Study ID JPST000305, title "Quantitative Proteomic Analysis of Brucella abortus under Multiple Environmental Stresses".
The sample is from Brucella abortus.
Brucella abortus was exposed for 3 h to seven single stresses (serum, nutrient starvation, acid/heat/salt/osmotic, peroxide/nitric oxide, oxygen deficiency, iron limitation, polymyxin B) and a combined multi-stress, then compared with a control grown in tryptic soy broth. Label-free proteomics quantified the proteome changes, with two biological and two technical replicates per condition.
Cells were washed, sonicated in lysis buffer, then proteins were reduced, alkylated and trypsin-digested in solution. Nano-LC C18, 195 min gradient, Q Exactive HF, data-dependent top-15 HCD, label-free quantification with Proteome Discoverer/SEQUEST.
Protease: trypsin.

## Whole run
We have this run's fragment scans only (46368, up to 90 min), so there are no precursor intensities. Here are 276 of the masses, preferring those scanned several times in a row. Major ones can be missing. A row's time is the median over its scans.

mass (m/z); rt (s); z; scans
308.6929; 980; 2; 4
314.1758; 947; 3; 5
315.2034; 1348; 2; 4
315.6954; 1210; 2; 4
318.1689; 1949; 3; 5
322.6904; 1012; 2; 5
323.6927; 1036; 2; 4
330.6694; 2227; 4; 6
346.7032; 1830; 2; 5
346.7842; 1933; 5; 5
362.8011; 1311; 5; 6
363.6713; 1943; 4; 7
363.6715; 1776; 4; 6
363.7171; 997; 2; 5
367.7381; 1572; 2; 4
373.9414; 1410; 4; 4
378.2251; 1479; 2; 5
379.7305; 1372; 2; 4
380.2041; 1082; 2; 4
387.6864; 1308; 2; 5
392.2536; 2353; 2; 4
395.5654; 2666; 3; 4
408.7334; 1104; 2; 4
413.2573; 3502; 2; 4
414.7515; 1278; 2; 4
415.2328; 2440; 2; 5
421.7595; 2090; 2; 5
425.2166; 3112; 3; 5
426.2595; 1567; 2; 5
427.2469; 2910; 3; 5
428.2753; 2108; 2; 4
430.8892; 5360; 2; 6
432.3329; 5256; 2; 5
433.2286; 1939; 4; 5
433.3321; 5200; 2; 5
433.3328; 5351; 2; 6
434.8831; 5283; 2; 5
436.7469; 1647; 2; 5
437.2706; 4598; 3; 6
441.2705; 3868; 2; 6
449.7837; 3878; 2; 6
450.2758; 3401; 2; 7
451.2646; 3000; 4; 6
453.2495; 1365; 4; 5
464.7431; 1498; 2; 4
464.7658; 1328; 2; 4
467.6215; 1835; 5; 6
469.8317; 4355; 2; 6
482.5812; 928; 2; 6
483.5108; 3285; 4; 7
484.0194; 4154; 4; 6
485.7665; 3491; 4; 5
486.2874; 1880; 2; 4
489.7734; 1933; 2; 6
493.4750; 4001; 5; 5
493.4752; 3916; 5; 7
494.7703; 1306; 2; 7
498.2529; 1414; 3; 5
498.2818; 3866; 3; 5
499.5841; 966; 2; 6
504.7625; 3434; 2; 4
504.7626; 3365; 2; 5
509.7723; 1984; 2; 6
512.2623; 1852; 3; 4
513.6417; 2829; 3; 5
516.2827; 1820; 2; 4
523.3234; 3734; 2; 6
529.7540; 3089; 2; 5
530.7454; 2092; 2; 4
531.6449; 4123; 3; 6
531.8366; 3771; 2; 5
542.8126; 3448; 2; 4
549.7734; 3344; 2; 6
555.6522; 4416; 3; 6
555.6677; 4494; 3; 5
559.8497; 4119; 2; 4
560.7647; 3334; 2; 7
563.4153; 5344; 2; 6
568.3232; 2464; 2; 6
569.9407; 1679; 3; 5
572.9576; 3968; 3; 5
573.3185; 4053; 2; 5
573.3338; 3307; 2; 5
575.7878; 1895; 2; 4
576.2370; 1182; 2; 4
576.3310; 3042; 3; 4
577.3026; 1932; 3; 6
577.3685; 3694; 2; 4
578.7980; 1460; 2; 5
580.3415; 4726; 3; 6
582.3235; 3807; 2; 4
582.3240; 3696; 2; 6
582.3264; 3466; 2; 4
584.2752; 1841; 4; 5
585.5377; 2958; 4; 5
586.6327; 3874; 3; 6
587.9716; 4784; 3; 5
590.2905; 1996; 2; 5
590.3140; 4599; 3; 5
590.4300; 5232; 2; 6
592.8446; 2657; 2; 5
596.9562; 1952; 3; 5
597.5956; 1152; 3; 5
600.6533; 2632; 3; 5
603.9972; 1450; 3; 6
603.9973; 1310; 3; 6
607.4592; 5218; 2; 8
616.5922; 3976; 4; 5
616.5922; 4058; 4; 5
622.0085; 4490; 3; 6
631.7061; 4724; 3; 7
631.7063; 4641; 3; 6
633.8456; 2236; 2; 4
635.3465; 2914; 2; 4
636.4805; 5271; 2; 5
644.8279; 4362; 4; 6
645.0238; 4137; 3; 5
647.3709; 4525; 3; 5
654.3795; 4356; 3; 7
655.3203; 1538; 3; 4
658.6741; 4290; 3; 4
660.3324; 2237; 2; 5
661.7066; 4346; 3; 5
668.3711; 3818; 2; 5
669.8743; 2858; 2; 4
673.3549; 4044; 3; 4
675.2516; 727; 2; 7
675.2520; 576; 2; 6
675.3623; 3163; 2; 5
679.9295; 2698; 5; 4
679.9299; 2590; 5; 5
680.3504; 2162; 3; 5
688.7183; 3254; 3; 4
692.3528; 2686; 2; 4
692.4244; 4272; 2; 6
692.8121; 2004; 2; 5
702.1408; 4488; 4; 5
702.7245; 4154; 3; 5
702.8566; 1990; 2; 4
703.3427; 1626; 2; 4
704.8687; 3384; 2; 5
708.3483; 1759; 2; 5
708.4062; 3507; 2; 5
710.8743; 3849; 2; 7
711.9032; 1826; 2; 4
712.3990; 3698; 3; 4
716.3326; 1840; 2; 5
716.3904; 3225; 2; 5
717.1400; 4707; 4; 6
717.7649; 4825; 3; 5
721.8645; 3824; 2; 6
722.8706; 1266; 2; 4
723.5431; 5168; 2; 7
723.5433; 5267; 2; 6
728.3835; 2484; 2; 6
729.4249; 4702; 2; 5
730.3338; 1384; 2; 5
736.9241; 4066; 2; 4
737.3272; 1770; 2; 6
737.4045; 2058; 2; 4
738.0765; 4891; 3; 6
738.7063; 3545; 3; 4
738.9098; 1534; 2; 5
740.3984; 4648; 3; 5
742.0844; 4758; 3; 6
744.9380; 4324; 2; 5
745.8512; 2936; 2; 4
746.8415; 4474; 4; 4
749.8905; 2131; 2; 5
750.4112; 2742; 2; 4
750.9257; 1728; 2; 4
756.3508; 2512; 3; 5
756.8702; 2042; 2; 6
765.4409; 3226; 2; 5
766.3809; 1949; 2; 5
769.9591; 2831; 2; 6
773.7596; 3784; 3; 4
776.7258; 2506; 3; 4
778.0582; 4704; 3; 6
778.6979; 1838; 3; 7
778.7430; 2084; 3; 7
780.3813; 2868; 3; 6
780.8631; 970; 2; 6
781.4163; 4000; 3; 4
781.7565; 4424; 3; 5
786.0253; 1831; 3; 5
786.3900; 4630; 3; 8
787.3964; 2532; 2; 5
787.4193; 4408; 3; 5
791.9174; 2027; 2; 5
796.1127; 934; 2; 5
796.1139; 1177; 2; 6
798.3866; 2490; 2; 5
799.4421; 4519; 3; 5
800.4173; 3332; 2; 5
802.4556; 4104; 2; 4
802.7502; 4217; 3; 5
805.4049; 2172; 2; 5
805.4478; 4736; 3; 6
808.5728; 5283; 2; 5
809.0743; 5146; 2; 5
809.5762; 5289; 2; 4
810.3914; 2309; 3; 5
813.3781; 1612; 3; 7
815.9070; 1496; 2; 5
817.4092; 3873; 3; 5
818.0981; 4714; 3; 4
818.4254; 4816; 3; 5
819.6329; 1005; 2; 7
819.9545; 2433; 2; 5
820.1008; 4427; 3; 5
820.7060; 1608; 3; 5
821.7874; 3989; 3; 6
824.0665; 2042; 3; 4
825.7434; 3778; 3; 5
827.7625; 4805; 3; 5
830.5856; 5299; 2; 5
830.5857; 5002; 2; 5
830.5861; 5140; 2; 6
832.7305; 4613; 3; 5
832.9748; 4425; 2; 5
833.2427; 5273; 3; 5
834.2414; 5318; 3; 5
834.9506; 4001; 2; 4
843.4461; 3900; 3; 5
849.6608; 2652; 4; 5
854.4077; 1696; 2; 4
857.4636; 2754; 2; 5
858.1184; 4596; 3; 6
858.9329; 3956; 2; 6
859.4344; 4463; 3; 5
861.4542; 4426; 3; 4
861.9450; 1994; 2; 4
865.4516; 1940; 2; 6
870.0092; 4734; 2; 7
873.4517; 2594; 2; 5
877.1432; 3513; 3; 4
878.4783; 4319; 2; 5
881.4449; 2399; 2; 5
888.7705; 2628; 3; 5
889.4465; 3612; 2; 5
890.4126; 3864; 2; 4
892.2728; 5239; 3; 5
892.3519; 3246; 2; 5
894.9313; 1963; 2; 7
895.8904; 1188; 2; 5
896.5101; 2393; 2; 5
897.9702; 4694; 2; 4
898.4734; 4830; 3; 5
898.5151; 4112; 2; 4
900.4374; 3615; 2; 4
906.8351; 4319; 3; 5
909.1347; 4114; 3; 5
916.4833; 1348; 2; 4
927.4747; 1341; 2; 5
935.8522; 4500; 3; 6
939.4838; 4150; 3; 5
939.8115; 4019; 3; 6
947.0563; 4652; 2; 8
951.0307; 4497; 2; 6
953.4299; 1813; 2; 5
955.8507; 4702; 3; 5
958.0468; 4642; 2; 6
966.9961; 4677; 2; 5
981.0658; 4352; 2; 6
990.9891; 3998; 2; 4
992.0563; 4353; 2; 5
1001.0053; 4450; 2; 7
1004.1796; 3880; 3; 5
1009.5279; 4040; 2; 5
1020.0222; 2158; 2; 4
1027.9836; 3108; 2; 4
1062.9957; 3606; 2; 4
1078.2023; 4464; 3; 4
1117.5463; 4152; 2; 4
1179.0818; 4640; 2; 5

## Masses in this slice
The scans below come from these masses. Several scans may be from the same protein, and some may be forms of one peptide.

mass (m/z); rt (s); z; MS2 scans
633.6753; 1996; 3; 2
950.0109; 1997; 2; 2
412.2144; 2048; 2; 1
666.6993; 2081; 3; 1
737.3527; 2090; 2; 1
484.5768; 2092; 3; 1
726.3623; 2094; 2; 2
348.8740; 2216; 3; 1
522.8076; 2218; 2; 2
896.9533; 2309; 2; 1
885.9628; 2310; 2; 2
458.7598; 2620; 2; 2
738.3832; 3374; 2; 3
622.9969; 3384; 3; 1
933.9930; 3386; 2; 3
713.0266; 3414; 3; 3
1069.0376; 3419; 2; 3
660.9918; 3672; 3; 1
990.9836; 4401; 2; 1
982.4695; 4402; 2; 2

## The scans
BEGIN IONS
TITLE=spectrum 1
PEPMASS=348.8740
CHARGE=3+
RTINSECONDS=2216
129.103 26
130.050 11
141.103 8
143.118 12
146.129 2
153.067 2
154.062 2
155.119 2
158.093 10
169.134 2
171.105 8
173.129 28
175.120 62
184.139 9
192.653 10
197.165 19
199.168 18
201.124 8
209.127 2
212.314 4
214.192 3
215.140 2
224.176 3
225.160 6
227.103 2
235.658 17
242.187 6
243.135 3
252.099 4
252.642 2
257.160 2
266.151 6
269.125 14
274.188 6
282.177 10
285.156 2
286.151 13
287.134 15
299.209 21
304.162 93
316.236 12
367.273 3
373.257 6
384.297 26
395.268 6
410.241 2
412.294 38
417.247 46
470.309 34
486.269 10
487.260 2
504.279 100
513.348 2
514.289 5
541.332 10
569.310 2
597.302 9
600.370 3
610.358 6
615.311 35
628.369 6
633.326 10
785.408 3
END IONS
Potential peptides:
1) KLGIESLER - near certain
Protein: Trigger factor (tig, Q57DK9)
Peaks accounted for: b3-H2O 2+ 141.103, y1-NH3 158.093, int(SL-CO) 173.129, y1 175.120, int(SL) 201.124, y3 2+ 209.127, a2 214.192, int(IE-CO) 215.140, b2-H2O 224.176, b2-NH3 225.160, b2 242.187, int(IE) 243.135, y4 2+ 252.642, y2-H2O 286.151, y2-NH3 287.134, b3 299.209, y2 304.162, a4 384.297, b4-NH3 395.268, b4 412.294, y3 417.247, y4-H2O 486.269, y4 504.279, b5 541.332, a6 600.370, b6-H2O 610.358, y5-H2O 615.311, b6 628.369, y5 633.326

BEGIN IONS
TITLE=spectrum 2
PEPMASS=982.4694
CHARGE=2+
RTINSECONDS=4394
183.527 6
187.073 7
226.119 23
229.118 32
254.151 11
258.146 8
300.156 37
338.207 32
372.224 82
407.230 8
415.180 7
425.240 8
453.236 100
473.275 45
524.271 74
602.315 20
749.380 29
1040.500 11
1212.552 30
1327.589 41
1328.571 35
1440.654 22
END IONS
Potential peptides:
1) [-17.0265]-QILDALDGDYQFETPQK - near certain
Protein: Trigger factor (tig, Q57DK9)
Peaks accounted for: int(DA) 187.073, int(PQ) 226.119, int(LD) 229.118, y2-NH3 258.146, int(LDA) 300.156, b3 338.207, y3 372.224, int(DALD) 415.180, a4 425.240, b4 453.236, y4 473.275, b5 524.271, y5 602.315, y6 749.380, y8 1040.500, y10 1212.552, y11 1327.589, y12 1440.654

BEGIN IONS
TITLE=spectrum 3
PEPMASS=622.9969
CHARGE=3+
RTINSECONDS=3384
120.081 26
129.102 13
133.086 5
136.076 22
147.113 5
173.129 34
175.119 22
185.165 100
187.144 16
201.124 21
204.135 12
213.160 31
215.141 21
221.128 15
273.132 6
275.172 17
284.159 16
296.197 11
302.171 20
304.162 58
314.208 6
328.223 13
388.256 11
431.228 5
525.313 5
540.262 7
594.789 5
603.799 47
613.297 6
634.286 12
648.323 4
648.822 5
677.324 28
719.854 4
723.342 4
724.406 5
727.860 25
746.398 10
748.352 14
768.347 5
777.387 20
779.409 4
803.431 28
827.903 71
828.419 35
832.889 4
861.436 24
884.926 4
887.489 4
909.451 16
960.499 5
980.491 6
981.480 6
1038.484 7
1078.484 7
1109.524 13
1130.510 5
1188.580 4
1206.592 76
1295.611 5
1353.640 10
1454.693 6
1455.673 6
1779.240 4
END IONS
Potential peptides:
1) VITVTFPAEYGAAHLAGK plus a sodium ion in place of a proton (+21.982 Da), site not determined - very likely
Protein: Trigger factor (tig, Q57DK9)
Peaks accounted for: imm. F 120.081, y1-H2O 129.102, imm. Y 136.076, y1 147.113, int(TV-CO) 173.129, a2 185.165, int(IT-CO) 187.144, int(TV) 201.124, y2 204.135, b2 213.160, int(IT) 215.141, y3 275.172, int(TVT-H2O) 284.159, b3-H2O 296.197, int(TVT) 302.171, b3 314.208, y4 388.256, y5 525.313, y12-H2O 2+ 594.789, y12 2+ 603.799, y13 2+ 677.324, y8 724.406, y14 2+ 727.860, y15 2+ 777.387, y16 2+ 827.903, y9 887.489, b9 980.491, y10 1038.484, y11 1109.524, y12-H2O 1188.580, y12 1206.592, y13 1353.640, y14 1454.693

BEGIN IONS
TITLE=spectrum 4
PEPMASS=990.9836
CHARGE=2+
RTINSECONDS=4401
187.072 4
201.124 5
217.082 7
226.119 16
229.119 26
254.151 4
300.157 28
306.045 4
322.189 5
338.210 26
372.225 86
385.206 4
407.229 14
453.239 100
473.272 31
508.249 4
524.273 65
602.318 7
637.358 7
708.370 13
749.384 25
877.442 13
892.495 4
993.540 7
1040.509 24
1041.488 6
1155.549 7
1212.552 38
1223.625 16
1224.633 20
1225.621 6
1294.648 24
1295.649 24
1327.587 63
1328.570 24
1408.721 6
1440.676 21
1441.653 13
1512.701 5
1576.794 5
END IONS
Relative to scan 2, this peptide measures about 17.03 Da heavier. Recurring here: scan 2's y3, y4, y5, y6, y8, y10, y11 and y12.
Potential peptides:
1) QILDALDGDYQFETPQK - near certain
Protein: Trigger factor (tig, Q57DK9)
Peaks accounted for: int(DA) 187.072, int(LD-CO) 201.124, int(PQ) 226.119, int(LD) 229.119, int(LDA) 300.157, b3-NH3 338.210, y3 372.225, b4-NH3 453.239, y4 473.272, b5-NH3 524.273, y5 602.318, b6-NH3 637.358, y6 749.384, y7 877.442, y8 1040.509, y9 1155.549, y10 1212.552, y11 1327.587, y12 1440.676
Likely co-fragmented peptide: SEIQNLATETAISIGEFR [z=2] - b2 217.082, y2 322.189, y6 708.370, y8 892.495, y9 993.540, y11 1223.625

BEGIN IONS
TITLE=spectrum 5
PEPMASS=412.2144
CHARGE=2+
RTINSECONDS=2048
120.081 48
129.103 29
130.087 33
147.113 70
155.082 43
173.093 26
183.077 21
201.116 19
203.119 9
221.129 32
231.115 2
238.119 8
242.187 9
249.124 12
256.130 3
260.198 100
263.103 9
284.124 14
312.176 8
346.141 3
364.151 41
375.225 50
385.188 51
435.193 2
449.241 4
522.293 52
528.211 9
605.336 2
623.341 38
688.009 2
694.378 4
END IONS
Potential peptides:
1) EATFDIK - near certain
Protein: Trigger factor (tig, Q57DK9)
Peaks accounted for: imm. F 120.081, y1-H2O 129.103, y1-NH3 130.087, y1 147.113, a2 173.093, b2-H2O 183.077, int(TF-CO) 221.129, int(TF-H2O) 231.115, y2-H2O 242.187, int(TF) 249.124, y2 260.198, int(FD) 263.103, b3-H2O 284.124, y5 2+ 312.176, int(TFD-H2O) 346.141, int(TFD) 364.151, y3 375.225, y4 522.293, y5-H2O 605.336, y5 623.341, y6 694.378

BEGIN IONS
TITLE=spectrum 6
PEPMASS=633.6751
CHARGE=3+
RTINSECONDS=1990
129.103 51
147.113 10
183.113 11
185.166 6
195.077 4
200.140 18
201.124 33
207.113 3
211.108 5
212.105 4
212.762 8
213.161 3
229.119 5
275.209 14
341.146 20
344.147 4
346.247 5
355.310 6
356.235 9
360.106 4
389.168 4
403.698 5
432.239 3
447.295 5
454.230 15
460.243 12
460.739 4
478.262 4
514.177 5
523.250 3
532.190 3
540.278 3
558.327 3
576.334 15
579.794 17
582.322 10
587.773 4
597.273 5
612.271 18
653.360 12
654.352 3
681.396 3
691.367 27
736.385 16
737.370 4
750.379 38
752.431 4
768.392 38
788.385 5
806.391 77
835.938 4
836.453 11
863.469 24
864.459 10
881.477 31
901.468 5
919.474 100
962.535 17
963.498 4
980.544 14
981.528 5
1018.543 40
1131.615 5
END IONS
Potential peptides:
1) EVAKPNELVLDDETAKK - near certain
Protein: Trigger factor (tig, Q57DK9)
Peaks accounted for: y1-H2O 129.103, y1 147.113, int(LV-CO) 185.166, int(AK) 200.140, a2 201.124, b2-H2O 211.108, int(PN) 212.105, int(LV) 213.161, b2 229.119, y2 275.209, int(PNE) 341.146, int(LDD) 344.147, y3 346.247, int(DDE) 360.106, y7 2+ 403.698, b8-H2O 2+ 432.239, y4 447.295, int(PNEL) 454.230, y8 2+ 460.243, y5-H2O 558.327, y5 576.334, y6 691.367, y13 2+ 736.385, b7-H2O 750.379, b7 768.392, y7-H2O 788.385, y7 806.391, b8-H2O 863.469, b8-NH3 864.459, b8 881.477, y8-H2O 901.468, y8 919.474, b9-H2O 962.535, b9 980.544, y9 1018.543, y10 1131.615

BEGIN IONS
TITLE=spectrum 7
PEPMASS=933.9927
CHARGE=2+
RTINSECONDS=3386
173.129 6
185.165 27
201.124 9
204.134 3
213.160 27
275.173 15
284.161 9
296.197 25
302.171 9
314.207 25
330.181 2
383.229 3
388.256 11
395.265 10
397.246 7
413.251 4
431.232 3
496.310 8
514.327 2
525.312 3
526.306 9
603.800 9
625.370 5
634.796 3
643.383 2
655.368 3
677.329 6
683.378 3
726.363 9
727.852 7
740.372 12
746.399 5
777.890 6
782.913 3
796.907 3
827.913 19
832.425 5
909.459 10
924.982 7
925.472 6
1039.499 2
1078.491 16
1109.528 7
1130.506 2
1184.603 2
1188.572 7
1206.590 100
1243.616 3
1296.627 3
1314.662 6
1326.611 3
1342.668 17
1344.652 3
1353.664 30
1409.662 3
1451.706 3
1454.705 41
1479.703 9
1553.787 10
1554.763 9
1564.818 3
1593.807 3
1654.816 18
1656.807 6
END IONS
The same neutral mass and time as scan 3, whose y11, y12, y12 2+, y13, y13 2+, y14, y14 2+ and y16 2+ are here too. So it is probably the same peptide, though this scan can't settle it alone.
Potential peptides: unknown

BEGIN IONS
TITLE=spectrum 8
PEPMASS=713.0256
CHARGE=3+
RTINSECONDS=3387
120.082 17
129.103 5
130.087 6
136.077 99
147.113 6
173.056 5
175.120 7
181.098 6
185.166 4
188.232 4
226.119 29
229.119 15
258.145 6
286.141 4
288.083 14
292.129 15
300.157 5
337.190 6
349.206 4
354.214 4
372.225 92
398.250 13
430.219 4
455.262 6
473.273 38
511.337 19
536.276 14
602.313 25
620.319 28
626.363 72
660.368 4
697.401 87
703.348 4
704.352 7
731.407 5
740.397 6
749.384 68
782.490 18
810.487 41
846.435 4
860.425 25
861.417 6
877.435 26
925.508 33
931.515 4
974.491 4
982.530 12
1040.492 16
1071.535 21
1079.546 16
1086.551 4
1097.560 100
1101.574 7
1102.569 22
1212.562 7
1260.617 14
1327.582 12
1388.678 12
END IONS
Relative to scan 4, the neutral mass is about 156.10 Da heavier. Shared peaks include scan 4's y3, y4, y5, y6, y7, y8, y10 and y11.
Potential peptides:
1) RQILDALDGDYQFETPQK - near certain
Protein: Trigger factor (tig, Q57DK9)
Peaks accounted for: imm. F 120.082, y1-H2O 129.103, y1-NH3 130.087, imm. Y 136.077, y1 147.113, int(DG) 173.056, int(PQ) 226.119, int(LD) 229.119, y2-NH3 258.145, int(LDG) 286.141, int(DGD) 288.083, int(YQ) 292.129, int(LDA) 300.157, b6 2+ 349.206, y3-H2O 354.214, y3 372.225, b3 398.250, y7-H2O 2+ 430.219, y4-H2O 455.262, y4 473.273, b4 511.337, y5 602.313, b5 626.363, b6 697.401, y6 749.384, a7 782.490, b7 810.487, y7-NH3 860.425, y15-H2O 2+ 861.417, y7 877.435, b8 925.508, b9 982.530, y8 1040.492, b10-H2O 1079.546, b10 1097.560, y10 1212.562, b11 1260.617, y11 1327.582, b12 1388.678

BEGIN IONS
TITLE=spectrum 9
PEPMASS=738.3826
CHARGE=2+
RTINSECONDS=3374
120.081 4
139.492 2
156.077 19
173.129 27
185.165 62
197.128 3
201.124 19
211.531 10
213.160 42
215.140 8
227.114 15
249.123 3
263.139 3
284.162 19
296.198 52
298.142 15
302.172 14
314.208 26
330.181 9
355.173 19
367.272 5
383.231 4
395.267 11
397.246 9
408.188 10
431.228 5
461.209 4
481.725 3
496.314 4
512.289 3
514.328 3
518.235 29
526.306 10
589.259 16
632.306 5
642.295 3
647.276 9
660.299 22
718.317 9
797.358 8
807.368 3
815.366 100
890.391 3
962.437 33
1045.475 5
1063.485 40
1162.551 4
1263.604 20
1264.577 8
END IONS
Compared with scan 3, this peptide measures about 391.22 Da lighter. Recurring here: that scan's b2 and b3. Shifted by that mass, divided by the ion's charge: scan 3's y10 to 647.276 (y6 here), y11 to 718.317 (y7 here), y12 to 815.366 (y8 here), y12 2+ to 408.188 (y8 2+ here), y13 to 962.437 (y9 here).
Potential peptides:
1) VITVTFPAEYGAAH - near certain
Protein: Trigger factor (tig, Q57DK9)
Peaks accounted for: imm. F 120.081, y1 156.077, int(TV-CO) 173.129, a2 185.165, int(IT-H2O) 197.128, int(TV) 201.124, b2 213.160, int(IT) 215.140, y2 227.114, int(TF) 249.123, int(TVT-H2O) 284.162, b3-H2O 296.198, int(PAE) 298.142, int(TVT) 302.172, b3 314.208, y4 355.173, b4-H2O 395.267, y8 2+ 408.188, y9 2+ 481.725, b5-H2O 496.314, b5 514.328, y5 518.235, int(PAEYGA) 589.259, y12 2+ 632.306, y6 647.276, y7 718.317, y8-H2O 797.358, y8 815.366, y9 962.437, y10-H2O 1045.475, y10 1063.485, y11 1162.551, y12 1263.604

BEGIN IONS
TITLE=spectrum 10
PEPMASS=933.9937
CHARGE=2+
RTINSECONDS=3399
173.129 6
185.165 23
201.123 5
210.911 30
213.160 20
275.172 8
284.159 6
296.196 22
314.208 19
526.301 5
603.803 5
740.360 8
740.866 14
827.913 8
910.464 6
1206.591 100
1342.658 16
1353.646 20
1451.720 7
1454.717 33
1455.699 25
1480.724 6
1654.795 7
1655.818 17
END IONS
Potential peptides:
1) VITVTFPAEYGAAHLAGK and a sodium ion in place of a proton (+21.982 Da), position not fixed by the fragments - toss-up
Protein: Trigger factor (tig, Q57DK9), if the peptide is right
Peaks accounted for: int(TV-CO) 173.129, a2 185.165, int(TV) 201.123, b2 213.160, y3 275.172, b3-H2O 296.196, b3 314.208, y12 2+ 603.803, b14 2+ 740.360, b14 2+ iso1 740.866, y16 2+ 827.913, y12 1206.591, b13 1342.658, y13 1353.646, y14 1454.717, y16 1654.795

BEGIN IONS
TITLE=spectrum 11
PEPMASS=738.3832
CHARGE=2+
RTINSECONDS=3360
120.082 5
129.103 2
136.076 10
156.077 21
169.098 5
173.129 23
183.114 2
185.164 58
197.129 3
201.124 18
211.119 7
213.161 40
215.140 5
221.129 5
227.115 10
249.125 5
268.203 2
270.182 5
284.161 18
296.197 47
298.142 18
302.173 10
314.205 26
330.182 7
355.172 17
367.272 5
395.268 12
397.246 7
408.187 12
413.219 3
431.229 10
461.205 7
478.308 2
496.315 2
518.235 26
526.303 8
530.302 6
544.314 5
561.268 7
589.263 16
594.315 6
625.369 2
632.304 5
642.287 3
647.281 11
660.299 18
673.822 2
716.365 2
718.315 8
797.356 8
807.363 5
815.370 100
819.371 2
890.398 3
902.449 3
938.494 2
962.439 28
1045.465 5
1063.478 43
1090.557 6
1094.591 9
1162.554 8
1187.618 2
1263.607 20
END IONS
The same precursor as scan 9 and at about the same time. The peaks in common include scan 9's y7, y8, y8 2+, y9, y10, y11, y12 and y12 2+.
Potential peptides:
1) VITVTFPAEYGAAH - near certain
Protein: Trigger factor (tig, Q57DK9)
Peaks accounted for: imm. F 120.082, imm. Y 136.076, y1 156.077, int(PA) 169.098, int(TV-CO) 173.129, int(TV-H2O) 183.114, a2 185.164, int(IT-H2O) 197.129, int(TV) 201.124, b2 213.161, int(IT) 215.140, int(TF-CO) 221.129, y2 227.115, int(TF) 249.125, int(TVT-H2O) 284.161, b3-H2O 296.197, int(PAE) 298.142, int(TVT) 302.173, b3 314.205, y4 355.172, b4-H2O 395.268, y8 2+ 408.187, int(PAEY) 461.205, b5-H2O 496.315, y5 518.235, int(PAEYGA) 589.263, y12 2+ 632.304, y6 647.281, y7 718.315, y8-H2O 797.356, y8 815.370, y9 962.439, y10-H2O 1045.465, y10 1063.478, y11 1162.554, y12 1263.607

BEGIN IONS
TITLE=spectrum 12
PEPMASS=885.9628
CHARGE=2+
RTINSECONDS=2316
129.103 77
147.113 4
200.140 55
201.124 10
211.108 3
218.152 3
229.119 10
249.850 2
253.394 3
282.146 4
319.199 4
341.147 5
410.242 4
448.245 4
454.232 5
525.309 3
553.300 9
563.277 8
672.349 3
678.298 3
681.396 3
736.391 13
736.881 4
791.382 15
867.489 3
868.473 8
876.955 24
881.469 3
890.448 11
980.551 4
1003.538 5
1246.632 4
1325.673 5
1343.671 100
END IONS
Compared with scan 6, the neutral mass is about 128.09 Da lighter. Shared peaks include scan 6's b2, b8, b9 and y1. Shifted by that mass: scan 6's y3 to 218.152 (y2 here), y4 to 319.199 (y3 here), y5 to 448.245 (y4 here), y6 to 563.277 (y5 here), y7 to 678.298 (y6 here).
Potential peptides:
1) EVAKPNELVLDDETAK - near certain
Protein: Trigger factor (tig, Q57DK9)
Peaks accounted for: y1-H2O 129.103, y1 147.113, y2-H2O 200.140, a2 201.124, b2-H2O 211.108, y2 218.152, b2 229.119, b3-H2O 282.146, y3 319.199, int(PNE) 341.147, b4-H2O 410.242, y4 448.245, int(PNEL) 454.232, b5 525.309, int(PNELV) 553.300, y5 563.277, y12 2+ 672.349, y6 678.298, y13 2+ 736.391, y7 791.382, precursor-H2O 2+ 876.955, b8 881.469, y8 890.448, b9 980.551, y9 1003.538, y11 1246.632, y12-H2O 1325.673, y12 1343.671

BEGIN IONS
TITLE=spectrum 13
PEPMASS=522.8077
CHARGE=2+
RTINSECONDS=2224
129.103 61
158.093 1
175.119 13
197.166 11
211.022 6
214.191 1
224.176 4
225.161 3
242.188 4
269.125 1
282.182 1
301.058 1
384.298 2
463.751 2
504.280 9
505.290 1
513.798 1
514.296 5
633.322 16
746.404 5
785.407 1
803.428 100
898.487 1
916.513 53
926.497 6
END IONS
The same neutral mass as scan 1, at another charge and at about the same time. The peaks in common include that scan's b2, y1, y4 and y5.
Potential peptides:
1) KLGIESLER - near certain
Protein: Trigger factor (tig, Q57DK9)
Peaks accounted for: y1-NH3 158.093, y1 175.119, a2 214.191, b2-H2O 224.176, b2-NH3 225.161, b2 242.188, b3-NH3 282.182, y4 504.280, precursor-H2O 2+ 513.798, precursor-NH3 2+ 514.296, y5 633.322, y6 746.404, y7 803.428, y8 916.513

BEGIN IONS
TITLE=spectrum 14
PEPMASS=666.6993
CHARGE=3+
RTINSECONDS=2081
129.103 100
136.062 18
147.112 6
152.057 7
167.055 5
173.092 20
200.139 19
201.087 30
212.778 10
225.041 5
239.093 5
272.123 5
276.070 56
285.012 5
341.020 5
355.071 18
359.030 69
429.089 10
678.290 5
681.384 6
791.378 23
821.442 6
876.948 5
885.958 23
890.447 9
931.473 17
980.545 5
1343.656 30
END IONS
Compared with scan 12, the neutral mass is about 227.17 Da heavier. Recurring here: scan 12's y1, y6, y7, y8 and y12.
Potential peptides:
1) VKEVAKPNELVLDDETAK - very likely
Protein: Trigger factor (tig, Q57DK9)
Peaks accounted for: y1-H2O 129.103, y1 147.112, y2-H2O 200.139, y6 678.290, y7 791.378, y15 2+ 821.442, y16-H2O 2+ 876.948, y16 2+ 885.958, y8 890.447, y12 1343.656

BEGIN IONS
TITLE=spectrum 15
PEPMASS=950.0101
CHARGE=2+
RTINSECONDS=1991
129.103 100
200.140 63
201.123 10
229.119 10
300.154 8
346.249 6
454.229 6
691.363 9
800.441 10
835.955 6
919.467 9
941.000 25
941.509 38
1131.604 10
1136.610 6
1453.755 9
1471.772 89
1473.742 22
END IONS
The same neutral mass as scan 6, in a different charge state and at about the same time. Recurring here: scan 6's b2, y3, y6, y8 and y10.
Potential peptides:
1) EVAKPNELVLDDETAKK - very likely
Protein: Trigger factor (tig, Q57DK9)
Peaks accounted for: y1-H2O 129.103, int(AK) 200.140, a2 201.123, b2 229.119, b3 300.154, y3 346.249, int(PNEL) 454.229, y6 691.363, y14 2+ 800.441, y15 2+ 835.955, y8 919.467, precursor-H2O 2+ 941.000, precursor-NH3 2+ 941.509, y10 1131.604, y13-H2O 1453.755, y13 1471.772

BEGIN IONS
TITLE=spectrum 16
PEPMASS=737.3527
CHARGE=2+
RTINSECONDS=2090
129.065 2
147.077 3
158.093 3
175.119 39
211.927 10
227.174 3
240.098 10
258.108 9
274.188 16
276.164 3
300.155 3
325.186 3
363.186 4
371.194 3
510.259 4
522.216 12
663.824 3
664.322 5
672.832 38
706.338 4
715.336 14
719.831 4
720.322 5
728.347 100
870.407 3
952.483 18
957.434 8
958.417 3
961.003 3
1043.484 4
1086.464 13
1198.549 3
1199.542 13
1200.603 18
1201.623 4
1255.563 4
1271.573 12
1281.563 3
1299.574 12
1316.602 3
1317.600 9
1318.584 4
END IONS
Potential peptides:
1) EQIESQYGQITR + a sodium ion in place of a proton (+21.982 Da) (site open) - very likely
Protein: Trigger factor (tig, Q57DK9)
Peaks accounted for: y1-NH3 158.093, y1 175.119, b2-H2O 240.098, b2 258.108, y2 276.164, b3 371.194, b4 522.216, y11-H2O 2+ 663.824, y11-NH3 2+ 664.322, y11 2+ 672.832, precursor-H2O 2+ 728.347, y8 952.483, y9-NH3 1086.464, b10 1198.549, b11-H2O 1281.563, b11 1299.574

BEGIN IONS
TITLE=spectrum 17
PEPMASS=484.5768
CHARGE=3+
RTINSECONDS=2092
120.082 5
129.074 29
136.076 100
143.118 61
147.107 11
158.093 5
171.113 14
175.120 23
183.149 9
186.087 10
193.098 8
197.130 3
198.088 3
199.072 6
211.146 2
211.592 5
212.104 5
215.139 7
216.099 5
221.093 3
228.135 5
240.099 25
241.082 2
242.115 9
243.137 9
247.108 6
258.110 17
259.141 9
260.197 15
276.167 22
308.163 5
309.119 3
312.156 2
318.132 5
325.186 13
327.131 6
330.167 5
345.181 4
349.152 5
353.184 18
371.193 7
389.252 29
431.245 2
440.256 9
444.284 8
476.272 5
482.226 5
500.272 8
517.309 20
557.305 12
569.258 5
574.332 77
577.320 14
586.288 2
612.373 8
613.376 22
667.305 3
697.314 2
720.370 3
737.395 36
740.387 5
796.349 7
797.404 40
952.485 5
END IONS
Relative to scan 16, this peptide measures about 21.98 Da lighter. Shared peaks include scan 16's b2, b3, y1, y2 and y8.
Potential peptides:
1) EQIESQYGQITR - near certain
Protein: Trigger factor (tig, Q57DK9)
Peaks accounted for: imm. Y 136.076, y1-NH3 158.093, y1 175.120, int(GQ) 186.087, int(YG-CO) 193.098, int(IT-H2O) 197.130, int(SQ-H2O) 198.088, int(IT) 215.139, int(SQ) 216.099, int(YG) 221.093, b2-H2O 240.099, b2-NH3 241.082, b2 258.110, y2-NH3 259.141, y2 276.167, int(IES-H2O) 312.156, int(IES) 330.167, int(QYG) 349.152, b3-H2O 353.184, b3 371.193, y3 389.252, b4-H2O 482.226, y4 517.309, y5-NH3 557.305, b5-H2O 569.258, y5 574.332, b6-H2O 697.314, y6-NH3 720.370, y6 737.395, y8 952.485
Likely co-fragmented peptide: GLGYTTDIK [z=2] - b2 171.113, b3 228.135, y2 260.197, y4 476.272, y5 577.320, y6 740.387, y7 797.404

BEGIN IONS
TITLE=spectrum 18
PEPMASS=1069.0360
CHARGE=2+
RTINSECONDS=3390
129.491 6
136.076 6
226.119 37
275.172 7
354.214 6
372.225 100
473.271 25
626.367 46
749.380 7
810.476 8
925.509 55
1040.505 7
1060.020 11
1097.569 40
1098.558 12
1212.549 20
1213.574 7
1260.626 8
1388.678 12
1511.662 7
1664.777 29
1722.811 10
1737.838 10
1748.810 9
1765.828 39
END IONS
Same neutral mass as scan 8, in a different charge state and at about the same time. Recurring here: that scan's b10, b11, b12, y3, y4, y6, y8 and y10.
Potential peptides:
1) RQILDALDGDYQFETPQK - near certain
Protein: Trigger factor (tig, Q57DK9)
Peaks accounted for: imm. Y 136.076, int(PQ) 226.119, y2 275.172, y3-H2O 354.214, y3 372.225, y4 473.271, b5 626.367, y6 749.380, b7 810.476, b8 925.509, y8 1040.505, precursor-H2O 2+ 1060.020, b10 1097.569, y10 1212.549, b11 1260.626, b12 1388.678, b14 1664.777, y15-NH3 1722.811, a15 1737.838, b15-NH3 1748.810, b15 1765.828

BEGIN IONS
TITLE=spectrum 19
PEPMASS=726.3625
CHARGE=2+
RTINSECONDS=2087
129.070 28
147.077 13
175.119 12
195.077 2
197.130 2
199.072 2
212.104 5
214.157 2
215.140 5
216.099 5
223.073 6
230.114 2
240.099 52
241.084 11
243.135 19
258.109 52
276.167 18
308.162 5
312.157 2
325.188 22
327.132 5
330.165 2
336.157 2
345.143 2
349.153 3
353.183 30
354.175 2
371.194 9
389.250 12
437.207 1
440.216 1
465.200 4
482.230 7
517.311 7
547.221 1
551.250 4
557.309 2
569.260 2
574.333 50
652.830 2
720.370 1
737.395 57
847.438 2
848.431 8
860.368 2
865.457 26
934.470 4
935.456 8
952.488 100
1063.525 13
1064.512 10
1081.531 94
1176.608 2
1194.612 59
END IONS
Same neutral mass as scan 17, in a different charge state and at about the same time. Shared peaks include scan 17's b3, y1, y2, y3, y4, y5, y6 and y8.
Potential peptides:
1) EQIESQYGQITR - near certain
Protein: Trigger factor (tig, Q57DK9)
Peaks accounted for: y1 175.119, int(IT-H2O) 197.130, int(IT) 215.140, int(SQ) 216.099, a2 230.114, b2-H2O 240.099, b2-NH3 241.084, int(IE) 243.135, b2 258.109, y2 276.167, int(IES-H2O) 312.157, int(ESQ-H2O) 327.132, int(IES) 330.165, int(ESQ) 345.143, int(QYG) 349.153, b3-H2O 353.183, b3 371.194, y3 389.250, b4-H2O 482.230, y4 517.311, y5-NH3 557.309, b5-H2O 569.260, y5 574.333, y11-H2O 2+ 652.830, y6-NH3 720.370, y6 737.395, y7-H2O 847.438, y7-NH3 848.431, y7 865.457, y8-H2O 934.470, y8-NH3 935.456, y8 952.488, y9-H2O 1063.525, y9-NH3 1064.512, y9 1081.531, y10-H2O 1176.608, y10 1194.612

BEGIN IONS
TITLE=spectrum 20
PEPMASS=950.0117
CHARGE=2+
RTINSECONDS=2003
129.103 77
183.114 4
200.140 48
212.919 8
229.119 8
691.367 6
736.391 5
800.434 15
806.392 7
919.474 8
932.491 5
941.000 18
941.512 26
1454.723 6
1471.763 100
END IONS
Same precursor as scan 15 and at about the same time. Shared peaks include scan 15's b2, y6, y8, y13 and y14 2+.
Potential peptides:
1) EVAKPNELVLDDETAKK - very likely
Protein: Trigger factor (tig, Q57DK9)
Peaks accounted for: y1-H2O 129.103, int(AK) 200.140, b2 229.119, y6 691.367, y13 2+ 736.391, y14 2+ 800.434, y7 806.392, y8 919.474, precursor-H2O 2+ 941.000, y13-NH3 1454.723, y13 1471.763

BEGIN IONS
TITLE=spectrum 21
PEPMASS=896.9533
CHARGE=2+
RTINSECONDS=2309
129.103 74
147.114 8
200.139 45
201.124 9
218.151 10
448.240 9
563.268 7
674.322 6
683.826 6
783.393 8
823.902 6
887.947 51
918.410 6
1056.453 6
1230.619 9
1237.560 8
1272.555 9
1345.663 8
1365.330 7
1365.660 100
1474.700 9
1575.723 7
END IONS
Potential peptides:
1) EVAKPNELVLDDETAK + a sodium ion in place of a proton (+21.982 Da) (site open) - toss-up
Protein: Trigger factor (tig, Q57DK9), if the peptide is right
Peaks accounted for: y1-H2O 129.103, y1 147.114, y2-H2O 200.139, a2 201.124, y2 218.151, y4 448.240, y5 563.268, y12-H2O 2+ 674.322, b15 2+ 823.902, precursor-H2O 2+ 887.947, b11 1230.619, b12 1345.663, y12 1365.660, b13 1474.700, b14 1575.723

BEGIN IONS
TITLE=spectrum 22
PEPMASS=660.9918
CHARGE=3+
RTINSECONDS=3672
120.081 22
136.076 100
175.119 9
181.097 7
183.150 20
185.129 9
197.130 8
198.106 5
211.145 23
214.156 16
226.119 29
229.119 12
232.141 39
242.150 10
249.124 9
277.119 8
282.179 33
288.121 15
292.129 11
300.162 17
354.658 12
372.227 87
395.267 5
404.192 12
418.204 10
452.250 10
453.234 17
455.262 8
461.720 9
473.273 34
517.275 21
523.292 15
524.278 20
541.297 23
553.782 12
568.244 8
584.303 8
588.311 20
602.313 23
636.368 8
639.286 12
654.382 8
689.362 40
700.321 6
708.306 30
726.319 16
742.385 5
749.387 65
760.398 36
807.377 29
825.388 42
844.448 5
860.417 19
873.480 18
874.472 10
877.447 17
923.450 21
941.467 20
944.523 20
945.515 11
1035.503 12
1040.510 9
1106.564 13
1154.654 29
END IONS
The same neutral mass as scan 4, in a different charge state, but 12 min earlier. Recurring here: that scan's y3, y4, y5, y6, y7 and y8.
Potential peptides:
1) QILDALDGDYQFETPQK - near certain
Protein: Trigger factor (tig, Q57DK9)
Peaks accounted for: imm. F 120.081, imm. Y 136.076, int(AL) 185.129, a2 214.156, int(PQ) 226.119, int(LD) 229.119, b2 242.150, int(FE-CO) 249.124, int(FE) 277.119, int(YQ) 292.129, y3 372.227, b4-H2O 452.250, b4-NH3 453.234, y4-H2O 455.262, y4 473.273, b5-H2O 523.292, b5-NH3 524.278, b5 541.297, int(YQFE) 568.244, y5-H2O 584.303, y5 602.313, b6-H2O 636.368, b6 654.382, y6 749.387, y7-NH3 860.417, y7 877.447, b9-H2O 923.450, b9 941.467, y8 1040.510

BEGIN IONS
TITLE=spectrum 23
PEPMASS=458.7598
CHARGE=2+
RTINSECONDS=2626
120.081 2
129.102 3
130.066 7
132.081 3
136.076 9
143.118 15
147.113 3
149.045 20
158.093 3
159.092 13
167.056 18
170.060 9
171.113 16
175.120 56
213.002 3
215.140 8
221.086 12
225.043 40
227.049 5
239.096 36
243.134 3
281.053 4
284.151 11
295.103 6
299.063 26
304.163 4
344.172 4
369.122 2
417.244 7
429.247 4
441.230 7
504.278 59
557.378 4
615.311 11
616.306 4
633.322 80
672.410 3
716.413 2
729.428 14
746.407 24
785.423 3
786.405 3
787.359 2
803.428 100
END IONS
Against scan 1, this peptide measures about 128.10 Da lighter. Shared peaks include scan 1's y1, y2, y3, y4 and y5. Moved by the same mass: scan 1's b3 to 171.113 (b2 here).
Potential peptides:
1) LGIESLER - near certain
Protein: Trigger factor (tig, Q57DK9)
Peaks accounted for: a2 143.118, y1-NH3 158.093, b2 171.113, y1 175.120, int(IE-CO) 215.140, int(IE) 243.134, y2 304.163, y3 417.244, y4 504.278, y5-H2O 615.311, y5 633.322, y6 746.407, y7-H2O 785.423, y7-NH3 786.405, y7 803.428

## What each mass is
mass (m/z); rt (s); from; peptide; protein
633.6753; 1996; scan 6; EVAKPNELVLDDETAKK; tig
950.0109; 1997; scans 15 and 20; EVAKPNELVLDDETAKK; tig
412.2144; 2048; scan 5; EATFDIK; tig
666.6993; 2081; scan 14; VKEVAKPNELVLDDETAK; tig
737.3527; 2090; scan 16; EQIESQYGQITR plus a sodium ion in place of a proton (+21.982 Da), site not determined; tig
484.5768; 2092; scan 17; EQIESQYGQITR; tig
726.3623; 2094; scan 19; EQIESQYGQITR; tig
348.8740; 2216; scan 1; KLGIESLER; tig
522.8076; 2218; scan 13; KLGIESLER; tig
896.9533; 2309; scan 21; EVAKPNELVLDDETAK, carrying a sodium ion in place of a proton (+21.982 Da) at an undetermined site (only a guess); tig, if the peptide is right
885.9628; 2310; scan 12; EVAKPNELVLDDETAK; tig
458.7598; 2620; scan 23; LGIESLER; tig
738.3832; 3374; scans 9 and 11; VITVTFPAEYGAAH; tig
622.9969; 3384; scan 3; VITVTFPAEYGAAHLAGK, carrying a sodium ion in place of a proton (+21.982 Da) at an undetermined site; tig
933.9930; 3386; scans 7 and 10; VITVTFPAEYGAAHLAGK plus a sodium ion in place of a proton (+21.982 Da), site not determined (only a guess); tig, if the peptide is right
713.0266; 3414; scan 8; RQILDALDGDYQFETPQK; tig
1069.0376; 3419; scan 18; RQILDALDGDYQFETPQK; tig
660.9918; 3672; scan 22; QILDALDGDYQFETPQK; tig
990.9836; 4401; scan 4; QILDALDGDYQFETPQK; tig
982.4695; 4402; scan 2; [-17.0265]-QILDALDGDYQFETPQK; tig

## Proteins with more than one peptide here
- Scans 1, 2, 3, 4, 5, 6, 8, 9, 11, 12, 13, 14, 15, 16, 17, 18, 19, 20, 22 and 23: 11 peptides of Trigger factor (tig, Q57DK9). These scans cover residues 220-271, 278-289 and 294-311 of its 471 residues. Scans 10 and 21 may belong here too.